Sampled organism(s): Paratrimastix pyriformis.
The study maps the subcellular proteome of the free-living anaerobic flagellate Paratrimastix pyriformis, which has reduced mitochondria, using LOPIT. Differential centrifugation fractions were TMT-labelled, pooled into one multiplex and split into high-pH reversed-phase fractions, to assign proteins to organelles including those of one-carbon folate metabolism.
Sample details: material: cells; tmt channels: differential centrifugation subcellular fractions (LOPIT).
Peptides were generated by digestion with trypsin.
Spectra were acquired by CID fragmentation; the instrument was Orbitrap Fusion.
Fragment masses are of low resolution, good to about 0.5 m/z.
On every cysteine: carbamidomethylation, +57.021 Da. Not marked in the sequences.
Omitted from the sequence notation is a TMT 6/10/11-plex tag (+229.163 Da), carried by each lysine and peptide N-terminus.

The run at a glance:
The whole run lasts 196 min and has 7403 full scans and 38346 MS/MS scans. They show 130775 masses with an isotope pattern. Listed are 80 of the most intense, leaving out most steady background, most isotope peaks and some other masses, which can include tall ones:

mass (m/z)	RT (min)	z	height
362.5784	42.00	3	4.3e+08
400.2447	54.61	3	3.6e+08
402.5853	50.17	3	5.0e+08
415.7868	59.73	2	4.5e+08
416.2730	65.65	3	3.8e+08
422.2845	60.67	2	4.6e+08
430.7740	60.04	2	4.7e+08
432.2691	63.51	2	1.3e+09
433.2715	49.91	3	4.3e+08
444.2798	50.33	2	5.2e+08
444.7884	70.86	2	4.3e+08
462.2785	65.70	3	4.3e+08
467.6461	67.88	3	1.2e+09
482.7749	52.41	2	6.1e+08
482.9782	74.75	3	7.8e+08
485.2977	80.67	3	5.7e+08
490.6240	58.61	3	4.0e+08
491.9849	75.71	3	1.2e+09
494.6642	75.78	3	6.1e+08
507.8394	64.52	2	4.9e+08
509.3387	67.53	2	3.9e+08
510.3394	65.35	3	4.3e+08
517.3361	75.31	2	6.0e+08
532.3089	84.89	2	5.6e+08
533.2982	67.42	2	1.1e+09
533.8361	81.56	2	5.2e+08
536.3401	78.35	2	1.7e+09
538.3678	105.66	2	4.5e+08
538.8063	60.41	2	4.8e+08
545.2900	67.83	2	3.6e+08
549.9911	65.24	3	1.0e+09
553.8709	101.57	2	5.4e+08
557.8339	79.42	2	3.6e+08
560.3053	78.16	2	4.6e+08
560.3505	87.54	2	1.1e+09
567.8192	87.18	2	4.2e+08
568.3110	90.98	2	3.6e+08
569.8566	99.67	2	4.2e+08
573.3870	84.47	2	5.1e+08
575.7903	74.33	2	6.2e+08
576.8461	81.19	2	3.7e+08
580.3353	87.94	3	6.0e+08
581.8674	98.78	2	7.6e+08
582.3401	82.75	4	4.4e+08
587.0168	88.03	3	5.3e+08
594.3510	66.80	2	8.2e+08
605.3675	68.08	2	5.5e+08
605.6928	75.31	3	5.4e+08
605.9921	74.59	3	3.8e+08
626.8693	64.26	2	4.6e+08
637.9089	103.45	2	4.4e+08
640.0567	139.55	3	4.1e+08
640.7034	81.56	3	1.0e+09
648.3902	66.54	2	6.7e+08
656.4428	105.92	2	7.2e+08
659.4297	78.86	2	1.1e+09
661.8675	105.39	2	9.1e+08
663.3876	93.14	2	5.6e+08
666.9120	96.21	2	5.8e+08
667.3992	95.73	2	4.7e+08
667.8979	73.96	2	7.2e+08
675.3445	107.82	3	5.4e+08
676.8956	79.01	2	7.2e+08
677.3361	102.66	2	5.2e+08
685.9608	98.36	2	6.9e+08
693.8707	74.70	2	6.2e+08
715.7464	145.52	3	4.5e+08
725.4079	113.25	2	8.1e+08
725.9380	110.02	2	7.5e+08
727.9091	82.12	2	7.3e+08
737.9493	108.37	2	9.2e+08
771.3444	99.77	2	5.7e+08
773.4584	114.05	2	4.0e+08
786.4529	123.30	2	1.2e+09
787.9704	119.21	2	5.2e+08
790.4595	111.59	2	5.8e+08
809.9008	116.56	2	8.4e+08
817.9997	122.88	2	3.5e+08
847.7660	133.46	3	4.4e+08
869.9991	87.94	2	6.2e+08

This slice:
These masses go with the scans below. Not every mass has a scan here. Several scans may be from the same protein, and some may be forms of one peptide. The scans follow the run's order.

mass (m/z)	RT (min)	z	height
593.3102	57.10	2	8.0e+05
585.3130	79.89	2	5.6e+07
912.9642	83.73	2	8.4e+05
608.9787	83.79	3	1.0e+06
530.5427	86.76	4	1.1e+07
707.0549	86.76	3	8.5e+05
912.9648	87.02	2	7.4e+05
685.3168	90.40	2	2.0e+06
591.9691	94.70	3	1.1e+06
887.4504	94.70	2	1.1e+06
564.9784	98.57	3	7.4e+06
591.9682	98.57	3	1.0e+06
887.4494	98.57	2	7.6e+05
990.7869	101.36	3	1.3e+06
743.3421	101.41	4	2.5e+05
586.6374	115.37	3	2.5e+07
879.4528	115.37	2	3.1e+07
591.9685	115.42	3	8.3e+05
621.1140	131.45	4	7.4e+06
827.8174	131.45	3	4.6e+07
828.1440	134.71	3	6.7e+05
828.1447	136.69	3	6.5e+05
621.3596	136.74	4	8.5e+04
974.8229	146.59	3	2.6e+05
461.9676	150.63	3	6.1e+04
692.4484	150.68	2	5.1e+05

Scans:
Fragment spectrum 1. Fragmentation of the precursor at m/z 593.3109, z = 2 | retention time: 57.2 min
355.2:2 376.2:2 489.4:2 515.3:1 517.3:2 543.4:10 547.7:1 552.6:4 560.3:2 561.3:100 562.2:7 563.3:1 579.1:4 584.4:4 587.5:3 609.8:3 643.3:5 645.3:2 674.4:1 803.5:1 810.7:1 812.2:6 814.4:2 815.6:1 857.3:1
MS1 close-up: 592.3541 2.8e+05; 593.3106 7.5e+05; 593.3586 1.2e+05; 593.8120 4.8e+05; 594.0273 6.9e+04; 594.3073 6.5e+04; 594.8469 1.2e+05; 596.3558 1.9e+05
Top hit: VVDM[Oxidation]SAYR
Reliability: fairly confident, 90%
From: Nucleolar protein 56 (PAPYR_10545, A0ABQ8UBD6)
Labelled peaks: 543.4 is b3; 643.3 is y5; 584.4 is precursor-H2O++

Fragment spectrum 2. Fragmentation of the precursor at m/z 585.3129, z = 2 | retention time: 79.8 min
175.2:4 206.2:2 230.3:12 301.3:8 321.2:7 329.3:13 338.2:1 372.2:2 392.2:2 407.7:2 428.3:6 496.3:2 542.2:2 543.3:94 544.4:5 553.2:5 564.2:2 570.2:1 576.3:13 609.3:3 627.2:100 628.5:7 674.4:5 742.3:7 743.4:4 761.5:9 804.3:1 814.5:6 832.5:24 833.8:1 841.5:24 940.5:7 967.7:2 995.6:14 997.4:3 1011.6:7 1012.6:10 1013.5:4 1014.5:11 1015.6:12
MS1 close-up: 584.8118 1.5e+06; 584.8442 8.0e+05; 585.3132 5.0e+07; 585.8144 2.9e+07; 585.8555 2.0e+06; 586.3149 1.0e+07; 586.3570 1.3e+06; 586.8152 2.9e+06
Top hit: VVDMSAYR
Reliability: confident, 99%
From: Nucleolar protein 56 (PAPYR_10545, A0ABQ8UBD6)
Labelled peaks: 627.2 is y5; 543.3 is b3; 841.5 is y7; 832.5 is b6; 995.6 is b7; 576.3 is precursor-H2O++; 329.3 is b1; 761.5 is b5; 301.3 is a1; 742.3 is y6; 321.2 is y2-NH3; 428.3 is b2; 814.5 is b6-H2O; 544.4 is b3 iso1; 674.4 is b4; 175.2 is y1; 609.3 is y5-H2O; 496.3 is y4; 392.2 is y3-NH3; 338.2 is y2

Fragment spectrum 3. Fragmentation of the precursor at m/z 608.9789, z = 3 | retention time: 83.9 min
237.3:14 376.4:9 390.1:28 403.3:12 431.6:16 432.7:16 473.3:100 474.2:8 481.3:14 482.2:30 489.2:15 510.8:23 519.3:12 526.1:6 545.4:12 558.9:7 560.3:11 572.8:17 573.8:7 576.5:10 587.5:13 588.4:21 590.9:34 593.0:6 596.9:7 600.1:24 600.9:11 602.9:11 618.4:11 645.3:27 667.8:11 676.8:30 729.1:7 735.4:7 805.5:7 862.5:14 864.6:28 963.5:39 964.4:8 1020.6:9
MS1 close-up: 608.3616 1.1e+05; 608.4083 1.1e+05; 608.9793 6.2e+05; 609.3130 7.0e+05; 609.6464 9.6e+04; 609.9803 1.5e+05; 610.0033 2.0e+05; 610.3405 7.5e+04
Top hit: GEATFQ[Deamidated]VGCGDPK
Reliability: fairly confident, 95%
From: Nucleolar protein 56 (PAPYR_10545, A0ABQ8UBD6)
Labelled peaks: 473.3 is y2; 963.5 is b7; 590.9 is b9++; 676.8 is b11++; 482.2 is b7++; 864.6 is b6; 645.3 is y4; 510.8 is b8++; 588.4 is y3 or b4; 431.6 is y6++; 481.3 is y7++; 862.5 is y6; 237.3 is y2++; 403.3 is y5++; 1020.6 is b8; 376.4 is y1; 474.2 is y2 iso1; 964.4 is b7 iso1; 735.4 is b5; 805.5 is y5

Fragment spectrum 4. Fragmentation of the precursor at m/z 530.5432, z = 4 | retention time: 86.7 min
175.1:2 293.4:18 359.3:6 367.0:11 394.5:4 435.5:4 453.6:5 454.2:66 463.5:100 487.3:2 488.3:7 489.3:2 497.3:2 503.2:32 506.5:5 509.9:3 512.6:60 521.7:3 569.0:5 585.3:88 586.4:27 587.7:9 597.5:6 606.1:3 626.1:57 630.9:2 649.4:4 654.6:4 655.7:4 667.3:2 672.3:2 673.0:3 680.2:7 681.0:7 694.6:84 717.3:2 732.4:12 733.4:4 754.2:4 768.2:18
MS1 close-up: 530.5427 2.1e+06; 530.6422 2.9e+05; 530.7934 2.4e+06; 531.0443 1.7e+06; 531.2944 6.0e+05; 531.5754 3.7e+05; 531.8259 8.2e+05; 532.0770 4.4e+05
Top hit: AKEWYGGHFPELAR
Reliability: confident, 99%
From: Nucleolar protein 56 (PAPYR_10545, A0ABQ8UBD6)
Labelled peaks: 463.5 is b8+++ or y8++; 585.3 is y5; 694.6 is b8++; 512.6 is b9+++; 626.1 is b7++; 586.4 is y5 iso1; 768.2 is b9++; 293.4 is y5++; 732.4 is y6; 367.0 is y6++; 587.7 is b11+++; 488.3 is y4; 359.3 is y3; 597.5 is b6++; 569.0 is b5++; 394.5 is b3++; 733.4 is y6 iso1; 435.5 is y7++; 489.3 is y4 iso1; 175.1 is y1

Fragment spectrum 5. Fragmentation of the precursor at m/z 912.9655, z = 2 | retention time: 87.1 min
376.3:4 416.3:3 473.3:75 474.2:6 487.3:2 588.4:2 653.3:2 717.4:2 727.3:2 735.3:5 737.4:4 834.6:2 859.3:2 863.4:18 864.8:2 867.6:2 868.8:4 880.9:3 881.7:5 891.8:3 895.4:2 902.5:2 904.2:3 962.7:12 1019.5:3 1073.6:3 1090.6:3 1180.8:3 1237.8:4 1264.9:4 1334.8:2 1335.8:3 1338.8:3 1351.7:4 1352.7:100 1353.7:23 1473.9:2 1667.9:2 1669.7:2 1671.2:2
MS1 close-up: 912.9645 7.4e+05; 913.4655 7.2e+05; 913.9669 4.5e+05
Top hit: no peptide assigned

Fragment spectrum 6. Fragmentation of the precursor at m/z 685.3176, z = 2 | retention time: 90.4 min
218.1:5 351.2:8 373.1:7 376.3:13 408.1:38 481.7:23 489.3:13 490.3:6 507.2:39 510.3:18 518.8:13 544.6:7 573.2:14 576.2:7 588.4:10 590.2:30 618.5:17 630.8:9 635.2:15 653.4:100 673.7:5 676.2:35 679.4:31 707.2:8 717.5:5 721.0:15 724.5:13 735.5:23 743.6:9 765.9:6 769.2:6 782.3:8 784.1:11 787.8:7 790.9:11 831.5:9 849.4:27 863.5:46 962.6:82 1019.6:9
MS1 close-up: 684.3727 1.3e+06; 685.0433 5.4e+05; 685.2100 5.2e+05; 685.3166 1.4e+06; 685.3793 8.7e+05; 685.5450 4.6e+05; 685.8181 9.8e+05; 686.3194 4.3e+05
Top hit: GEATFQVGCGD
Reliability: confident, 99%
From: Nucleolar protein 56 (PAPYR_10545, A0ABQ8UBD6)
Labelled peaks: 962.6 is b7; 863.5 is b6; 507.2 is y5; 408.1 is y4; 676.2 is precursor-H2O++; 735.5 is b5; 635.2 is y6; 588.4 is b4; 1019.6 is b8; 351.2 is y3; 782.3 is y7; 717.5 is b5-H2O

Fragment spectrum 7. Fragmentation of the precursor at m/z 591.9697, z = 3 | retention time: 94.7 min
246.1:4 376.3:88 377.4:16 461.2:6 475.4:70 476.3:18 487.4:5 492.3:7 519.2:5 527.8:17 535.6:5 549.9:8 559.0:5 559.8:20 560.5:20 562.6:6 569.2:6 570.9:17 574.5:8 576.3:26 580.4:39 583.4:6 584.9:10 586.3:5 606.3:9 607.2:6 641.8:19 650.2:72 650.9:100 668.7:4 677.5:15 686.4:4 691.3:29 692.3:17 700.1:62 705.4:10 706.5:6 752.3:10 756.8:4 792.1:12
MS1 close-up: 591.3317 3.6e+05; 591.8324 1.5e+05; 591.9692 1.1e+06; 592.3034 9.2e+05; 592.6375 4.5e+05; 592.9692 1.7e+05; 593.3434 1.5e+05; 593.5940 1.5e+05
Top hit: FDVNSM[Oxidation]DNMVK
Reliability: confident, 98%
From: Nucleolar protein 56 (PAPYR_10545, A0ABQ8UBD6)
Labelled peaks: 376.3 is y1; 650.2 is b9++; 475.4 is y2; 700.1 is b10++; 476.3 is y2 iso1; 527.8 is b7++; 677.5 is a4; 584.9 is b8++; 705.4 is b4; 606.3 is y3; 492.3 is b2; 583.4 is y8-H2O++; 461.2 is b6-H2O++; 535.6 is y7++; 586.3 is precursor-H2O+++

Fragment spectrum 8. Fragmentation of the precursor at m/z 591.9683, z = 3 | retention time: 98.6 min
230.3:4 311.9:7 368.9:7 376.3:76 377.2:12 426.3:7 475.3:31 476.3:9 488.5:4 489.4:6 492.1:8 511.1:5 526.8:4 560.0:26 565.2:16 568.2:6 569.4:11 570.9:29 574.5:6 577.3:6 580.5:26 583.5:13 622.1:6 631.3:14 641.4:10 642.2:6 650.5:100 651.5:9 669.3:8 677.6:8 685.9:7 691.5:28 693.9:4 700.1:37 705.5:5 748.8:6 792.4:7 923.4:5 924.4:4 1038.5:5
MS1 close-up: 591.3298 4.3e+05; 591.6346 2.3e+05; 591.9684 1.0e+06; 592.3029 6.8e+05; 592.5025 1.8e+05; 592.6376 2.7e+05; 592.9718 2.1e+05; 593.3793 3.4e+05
The same precursor as scan 7, but 4 min later. A modification may sit on another residue here, which would move the fragments between the two sites. The peaks in common include scan 7's b4, b9++, b10++, y1 and y2.
Top hit: FDVNSMDNM[Oxidation]VK
Reliability: confident, 99%
From: Nucleolar protein 56 (PAPYR_10545, A0ABQ8UBD6)
Labelled peaks: 650.5 is b9++; 376.3 is y1; 700.1 is b10++; 475.3 is y2; 583.5 is y8-H2O++; 641.4 is b9-H2O++; 476.3 is y2 iso1; 492.1 is b2 or y6++; 368.9 is y4++; 311.9 is y3++; 426.3 is y5++; 792.4 is b5; 705.5 is b4; 923.4 is b6; 1038.5 is b7; 924.4 is b6 iso1

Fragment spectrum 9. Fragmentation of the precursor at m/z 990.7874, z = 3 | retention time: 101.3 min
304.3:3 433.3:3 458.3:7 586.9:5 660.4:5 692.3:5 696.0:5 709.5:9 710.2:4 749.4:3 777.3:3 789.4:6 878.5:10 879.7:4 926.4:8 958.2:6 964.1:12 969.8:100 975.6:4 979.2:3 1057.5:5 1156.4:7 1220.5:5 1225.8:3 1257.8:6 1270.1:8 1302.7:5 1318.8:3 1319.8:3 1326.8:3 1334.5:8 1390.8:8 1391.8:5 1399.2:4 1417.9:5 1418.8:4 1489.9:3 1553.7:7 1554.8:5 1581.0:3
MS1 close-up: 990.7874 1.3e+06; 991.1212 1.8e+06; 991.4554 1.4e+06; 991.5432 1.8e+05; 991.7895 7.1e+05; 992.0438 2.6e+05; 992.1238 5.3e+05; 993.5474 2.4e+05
Top hit: IDSFGENPTQVYGEM[Oxidation]MHEQVEER
Reliability: fairly confident, 85%
Lower-ranked matches: IDSFGENPTQVYGEMM[Oxidation]HEQVEER (doubtful, 10%)
The peaks do not settle the modification site.
From: Nucleolar protein 56 (PAPYR_10545, A0ABQ8UBD6)
Labelled peaks (top candidate): 878.5 is b6; 709.5 is b11++; 1390.8 is y11; 926.4 is y7; 1270.1 is b20++; 1553.7 is y12; 458.3 is b2; 789.4 is y6; 660.4 is y5; 1554.8 is y12 iso1; 1417.9 is b11; 692.3 is b4; 1391.8 is y11 iso1; 696.0 is y11++; 1057.5 is y8; 879.7 is b6 iso1; 975.6 is b7-NH3; 1418.8 is b11 iso1; 1581.0 is b12; 777.3 is y12++; 304.3 is y2; 1318.8 is b10; 433.3 is y3; 749.4 is b5; 1319.8 is b10 iso1

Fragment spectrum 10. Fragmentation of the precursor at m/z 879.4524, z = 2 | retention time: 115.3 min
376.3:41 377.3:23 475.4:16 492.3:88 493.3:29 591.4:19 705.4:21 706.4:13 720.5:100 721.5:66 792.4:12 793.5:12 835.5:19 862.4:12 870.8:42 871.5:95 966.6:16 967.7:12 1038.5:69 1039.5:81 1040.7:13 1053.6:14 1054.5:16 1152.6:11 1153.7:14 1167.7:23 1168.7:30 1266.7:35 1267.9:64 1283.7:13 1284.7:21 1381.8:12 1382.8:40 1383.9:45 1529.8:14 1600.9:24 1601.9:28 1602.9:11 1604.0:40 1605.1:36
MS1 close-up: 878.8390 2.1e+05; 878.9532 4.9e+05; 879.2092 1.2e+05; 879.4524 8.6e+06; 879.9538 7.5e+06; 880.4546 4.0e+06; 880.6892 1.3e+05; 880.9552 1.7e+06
Against scan 8, the neutral mass is about 15.99 Da lighter. Recurring here: that scan's b4, b5, b7, y1 and y2.
Top hit: FDVNSMDNMVK
Reliability: confident, 99%
From: Nucleolar protein 56 (PAPYR_10545, A0ABQ8UBD6)
Labelled peaks: 720.5 is y4; 492.3 is b2; 1038.5 is b7; 870.8 is precursor-H2O++; 376.3 is y1; 1382.8 is b10; 1266.7 is y9; 493.3 is b2 iso1; 377.3 is b1; 1167.7 is y8; 705.4 is b4; 835.5 is y5; 591.4 is b3; 475.4 is y2; 966.6 is y6; 1053.6 is y7; 1283.7 is b9; 1381.8 is y10; 792.4 is b5; 1152.6 is b8

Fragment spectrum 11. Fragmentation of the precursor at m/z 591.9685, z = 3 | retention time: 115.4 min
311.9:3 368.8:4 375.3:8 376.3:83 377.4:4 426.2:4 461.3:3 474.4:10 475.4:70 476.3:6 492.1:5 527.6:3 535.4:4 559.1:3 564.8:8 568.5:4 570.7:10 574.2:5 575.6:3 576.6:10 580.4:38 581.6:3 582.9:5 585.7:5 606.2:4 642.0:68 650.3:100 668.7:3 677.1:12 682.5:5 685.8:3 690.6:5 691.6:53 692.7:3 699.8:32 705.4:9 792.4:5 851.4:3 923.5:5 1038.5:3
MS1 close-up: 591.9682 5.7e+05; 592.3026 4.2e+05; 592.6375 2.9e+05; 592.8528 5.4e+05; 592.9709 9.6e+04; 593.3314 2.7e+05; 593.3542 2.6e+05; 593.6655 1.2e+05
Same precursor as scan 8, but 17 min later. Recurring here: that scan's b6, b7, b9++, y1, y2, y3++, y4++ and y5++.
Top hit: FDVNSMDNM[Oxidation]VK
Reliability: confident, 99%
From: Nucleolar protein 56 (PAPYR_10545, A0ABQ8UBD6)
Labelled peaks: 650.3 is b9++; 376.3 is y1; 475.4 is y2; 642.0 is y9++; 699.8 is b10++ or y10++; 576.6 is b8++; 474.4 is b2-H2O; 705.4 is b4; 476.3 is y2 iso1; 923.5 is b6; 792.4 is b5; 368.8 is y4++; 426.2 is y5++; 535.4 is y7++; 851.4 is y5; 1038.5 is b7; 311.9 is y3++

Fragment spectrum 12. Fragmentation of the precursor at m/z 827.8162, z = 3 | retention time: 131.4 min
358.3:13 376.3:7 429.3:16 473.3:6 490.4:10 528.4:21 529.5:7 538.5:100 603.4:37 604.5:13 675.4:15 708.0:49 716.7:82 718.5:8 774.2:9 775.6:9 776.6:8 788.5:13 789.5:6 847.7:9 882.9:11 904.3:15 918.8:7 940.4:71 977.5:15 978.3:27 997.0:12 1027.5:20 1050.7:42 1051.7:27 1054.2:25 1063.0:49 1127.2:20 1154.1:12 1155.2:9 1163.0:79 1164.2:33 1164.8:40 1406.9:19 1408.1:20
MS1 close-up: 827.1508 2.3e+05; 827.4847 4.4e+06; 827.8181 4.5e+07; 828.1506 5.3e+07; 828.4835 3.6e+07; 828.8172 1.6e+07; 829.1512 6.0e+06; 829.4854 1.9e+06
Top hit: QAVFLFDQLDKDINK
Reliability: confident, 99%
From: Nucleolar protein 56 (PAPYR_10545, A0ABQ8UBD6)
Labelled peaks: 538.5 is y5++; 716.7 is y8++; 940.4 is b12++; 1063.0 is y14++; 1050.7 is b7; 603.4 is y3; 1051.7 is b7 iso1; 528.4 is b3; 1027.5 is y13++; 1408.1 is b10 iso1; 1406.9 is b10; 429.3 is b2; 977.5 is y12++; 904.3 is y11++; 675.4 is b4; 604.5 is y3 iso1; 358.3 is b1; 788.5 is b5; 997.0 is b13++; 882.9 is b11++; 490.4 is y2; 774.2 is y9++; 847.7 is y10++; 718.5 is y4; 529.5 is b3 iso1; 376.3 is y1; 789.5 is b5 iso1; 473.3 is y2-NH3

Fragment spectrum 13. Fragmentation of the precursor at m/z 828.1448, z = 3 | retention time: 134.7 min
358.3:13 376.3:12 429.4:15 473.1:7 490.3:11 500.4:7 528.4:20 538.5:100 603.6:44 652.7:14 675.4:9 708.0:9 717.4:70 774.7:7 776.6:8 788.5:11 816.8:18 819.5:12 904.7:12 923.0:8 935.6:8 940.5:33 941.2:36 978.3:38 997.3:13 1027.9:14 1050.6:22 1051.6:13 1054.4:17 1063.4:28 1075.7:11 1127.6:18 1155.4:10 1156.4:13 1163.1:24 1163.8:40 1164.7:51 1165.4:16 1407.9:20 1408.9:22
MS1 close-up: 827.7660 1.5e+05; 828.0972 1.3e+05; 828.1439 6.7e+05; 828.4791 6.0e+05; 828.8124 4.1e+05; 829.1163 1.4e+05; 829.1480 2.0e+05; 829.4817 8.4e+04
Against scan 12, the neutral mass is about 0.99 Da heavier. The peaks in common include that scan's b13++, y1, y2, y5++, y9++, y11++, y13++ and y14++.
Top hit: QAVFLFDQ[Deamidated]LDKDINK
Reliability: fairly confident, 90%
From: Nucleolar protein 56 (PAPYR_10545, A0ABQ8UBD6)
Labelled peaks: 538.5 is y5++; 717.4 is y8++; 603.6 is y3 or y11+++; 978.3 is y12++; 940.5 is b12++; 1063.4 is y14++; 1050.6 is b7; 528.4 is b3; 1407.9 is b10; 1054.4 is b14++ or y14-H2O++; 429.4 is b2; 652.7 is y7++ or y12+++; 1027.9 is y13++; 997.3 is b13++; 358.3 is b1; 1051.6 is b7 iso1; 376.3 is y1; 904.7 is y11++; 1075.7 is y5; 490.3 is y2; 788.5 is b5; 675.4 is b4; 708.0 is y8-H2O++; 935.6 is b6; 500.4 is a3; 774.7 is y9++

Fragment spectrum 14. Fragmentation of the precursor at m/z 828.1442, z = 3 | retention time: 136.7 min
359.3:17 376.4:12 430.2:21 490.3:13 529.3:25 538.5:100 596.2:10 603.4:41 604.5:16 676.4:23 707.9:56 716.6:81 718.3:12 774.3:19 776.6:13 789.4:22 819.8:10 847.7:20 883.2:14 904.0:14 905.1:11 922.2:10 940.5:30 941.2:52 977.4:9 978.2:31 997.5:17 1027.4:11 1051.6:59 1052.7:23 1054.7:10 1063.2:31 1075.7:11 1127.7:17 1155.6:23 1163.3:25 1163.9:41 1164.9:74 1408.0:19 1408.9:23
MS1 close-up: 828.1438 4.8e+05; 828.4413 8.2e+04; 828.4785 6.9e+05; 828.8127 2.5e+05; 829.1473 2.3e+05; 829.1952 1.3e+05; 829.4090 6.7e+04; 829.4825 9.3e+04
The same precursor as scan 13, but 2 min later. A modification may sit on another residue here, which would move the fragments between the two sites. The peaks in common include that scan's b12++, b13++, y1, y2, y5, y5++, y9++ and y13++.
Top hit: Q[Deamidated]AVFLFDQLDKDINK
Reliability: confident, 99%
From: Nucleolar protein 56 (PAPYR_10545, A0ABQ8UBD6)
Labelled peaks: 538.5 is y5++; 716.6 is y8++; 1051.6 is b7; 603.4 is y3; 940.5 is b12++; 529.3 is b3; 676.4 is b4; 1052.7 is b7 iso1; 789.4 is b5; 430.2 is b2; 847.7 is y10++; 774.3 is y9++; 997.5 is b13++; 359.3 is b1 or y1-NH3; 604.5 is y3 iso1; 904.0 is y11++; 883.2 is b11++; 490.3 is y2; 376.4 is y1; 1075.7 is y5; 1027.4 is y13++; 977.4 is y12++

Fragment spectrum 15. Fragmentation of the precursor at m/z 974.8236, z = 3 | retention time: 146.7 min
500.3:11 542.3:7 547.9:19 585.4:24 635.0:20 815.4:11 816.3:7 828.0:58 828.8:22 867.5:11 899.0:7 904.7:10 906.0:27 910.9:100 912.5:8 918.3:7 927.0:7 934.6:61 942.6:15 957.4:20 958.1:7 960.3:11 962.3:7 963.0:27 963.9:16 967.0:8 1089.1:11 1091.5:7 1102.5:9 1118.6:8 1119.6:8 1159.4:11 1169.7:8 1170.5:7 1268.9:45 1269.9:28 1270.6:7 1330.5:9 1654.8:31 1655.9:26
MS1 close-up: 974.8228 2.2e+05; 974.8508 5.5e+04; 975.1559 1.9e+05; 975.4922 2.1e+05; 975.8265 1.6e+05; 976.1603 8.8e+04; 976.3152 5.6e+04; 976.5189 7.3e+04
Top hit: LGAAVQETLGVPCVCDETTQELFR
Reliability: fairly confident, 90%
From: Nucleolar protein 56 (PAPYR_10545, A0ABQ8UBD6)
Labelled peaks: 828.0 is y13++; 1268.9 is b11; 1654.8 is y13; 1269.9 is b11 iso1; 906.0 is y15++; 1655.9 is y13 iso1; 585.4 is b10++; 635.0 is b11++; 500.3 is b8++; 1169.7 is b10; 1170.5 is b10 iso1; 542.3 is b4; 962.3 is y16++

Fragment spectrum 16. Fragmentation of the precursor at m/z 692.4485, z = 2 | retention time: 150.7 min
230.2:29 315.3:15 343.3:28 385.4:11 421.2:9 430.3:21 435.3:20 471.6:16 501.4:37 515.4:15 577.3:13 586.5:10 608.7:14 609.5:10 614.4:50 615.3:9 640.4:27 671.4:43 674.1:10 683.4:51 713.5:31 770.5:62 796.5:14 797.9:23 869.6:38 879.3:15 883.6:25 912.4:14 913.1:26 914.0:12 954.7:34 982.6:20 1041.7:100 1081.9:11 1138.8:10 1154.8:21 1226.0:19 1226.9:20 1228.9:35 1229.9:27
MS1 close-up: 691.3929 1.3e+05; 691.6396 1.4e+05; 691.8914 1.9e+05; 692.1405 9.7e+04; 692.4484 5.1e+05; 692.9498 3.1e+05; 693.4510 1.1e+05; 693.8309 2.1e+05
Top hit: LSALVGVLVGAR
Reliability: confident, 99%
From: Nucleolar protein 56 (PAPYR_10545, A0ABQ8UBD6)
Labelled peaks: 1041.7 is y11; 770.5 is y8; 683.4 is precursor-H2O++; 614.4 is y6 or b4; 671.4 is y7; 869.6 is b7; 501.4 is b3; 954.7 is y10; 713.5 is b5; 343.3 is b1; 883.6 is y9; 430.3 is b2; 982.6 is b8; 315.3 is a1; 515.4 is y5; 1138.8 is b10; 586.5 is a4

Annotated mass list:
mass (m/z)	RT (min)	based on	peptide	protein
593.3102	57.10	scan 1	VVDM[Oxidation]SAYR	Nucleolar protein 56 (A0ABQ8UBD6)
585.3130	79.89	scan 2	VVDMSAYR	Nucleolar protein 56 (A0ABQ8UBD6)
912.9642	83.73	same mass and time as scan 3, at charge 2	GEATFQ[Deamidated]VGCGDPK	Nucleolar protein 56 (A0ABQ8UBD6)
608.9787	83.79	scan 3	GEATFQ[Deamidated]VGCGDPK	Nucleolar protein 56 (A0ABQ8UBD6)
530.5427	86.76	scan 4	AKEWYGGHFPELAR	Nucleolar protein 56 (A0ABQ8UBD6)
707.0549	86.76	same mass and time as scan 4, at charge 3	AKEWYGGHFPELAR	Nucleolar protein 56 (A0ABQ8UBD6)
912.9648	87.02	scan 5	not assigned	-
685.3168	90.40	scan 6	GEATFQVGCGD	Nucleolar protein 56 (A0ABQ8UBD6)
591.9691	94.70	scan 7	FDVNSM[Oxidation]DNMVK	Nucleolar protein 56 (A0ABQ8UBD6)
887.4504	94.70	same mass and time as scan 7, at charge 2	FDVNSM[Oxidation]DNMVK	Nucleolar protein 56 (A0ABQ8UBD6)
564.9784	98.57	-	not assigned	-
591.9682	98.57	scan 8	FDVNSMDNM[Oxidation]VK	Nucleolar protein 56 (A0ABQ8UBD6)
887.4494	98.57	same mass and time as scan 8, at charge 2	FDVNSMDNM[Oxidation]VK	Nucleolar protein 56 (A0ABQ8UBD6)
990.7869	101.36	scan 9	IDSFGENPTQVYGEM[Oxidation]MHEQVEER (site uncertain)	Nucleolar protein 56 (A0ABQ8UBD6)
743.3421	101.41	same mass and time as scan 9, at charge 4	IDSFGENPTQVYGEM[Oxidation]MHEQVEER (site uncertain)	Nucleolar protein 56 (A0ABQ8UBD6)
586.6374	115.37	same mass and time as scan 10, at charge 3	FDVNSMDNMVK	Nucleolar protein 56 (A0ABQ8UBD6)
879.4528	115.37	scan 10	FDVNSMDNMVK	Nucleolar protein 56 (A0ABQ8UBD6)
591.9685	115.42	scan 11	FDVNSMDNM[Oxidation]VK	Nucleolar protein 56 (A0ABQ8UBD6)
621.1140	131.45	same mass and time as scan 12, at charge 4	QAVFLFDQLDKDINK	Nucleolar protein 56 (A0ABQ8UBD6)
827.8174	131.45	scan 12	QAVFLFDQLDKDINK	Nucleolar protein 56 (A0ABQ8UBD6)
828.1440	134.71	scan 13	QAVFLFDQ[Deamidated]LDKDINK	Nucleolar protein 56 (A0ABQ8UBD6)
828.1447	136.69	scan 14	Q[Deamidated]AVFLFDQLDKDINK	Nucleolar protein 56 (A0ABQ8UBD6)
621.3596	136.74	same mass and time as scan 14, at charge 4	Q[Deamidated]AVFLFDQLDKDINK	Nucleolar protein 56 (A0ABQ8UBD6)
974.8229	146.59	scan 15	LGAAVQETLGVPCVCDETTQELFR	Nucleolar protein 56 (A0ABQ8UBD6)
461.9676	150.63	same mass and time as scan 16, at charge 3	LSALVGVLVGAR	Nucleolar protein 56 (A0ABQ8UBD6)
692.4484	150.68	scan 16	LSALVGVLVGAR	Nucleolar protein 56 (A0ABQ8UBD6)

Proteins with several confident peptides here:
- Scans 1, 2, 3, 4, 6, 7, 8, 9, 10, 11, 12, 13, 14, 15 and 16: 9 peptides of Nucleolar protein 56 (PAPYR_10545, A0ABQ8UBD6). These scans cover residues 902-938, 974-999, 1004-1017, 1086-1093, 1111-1122 and 1197-1219 of its 1322 residues.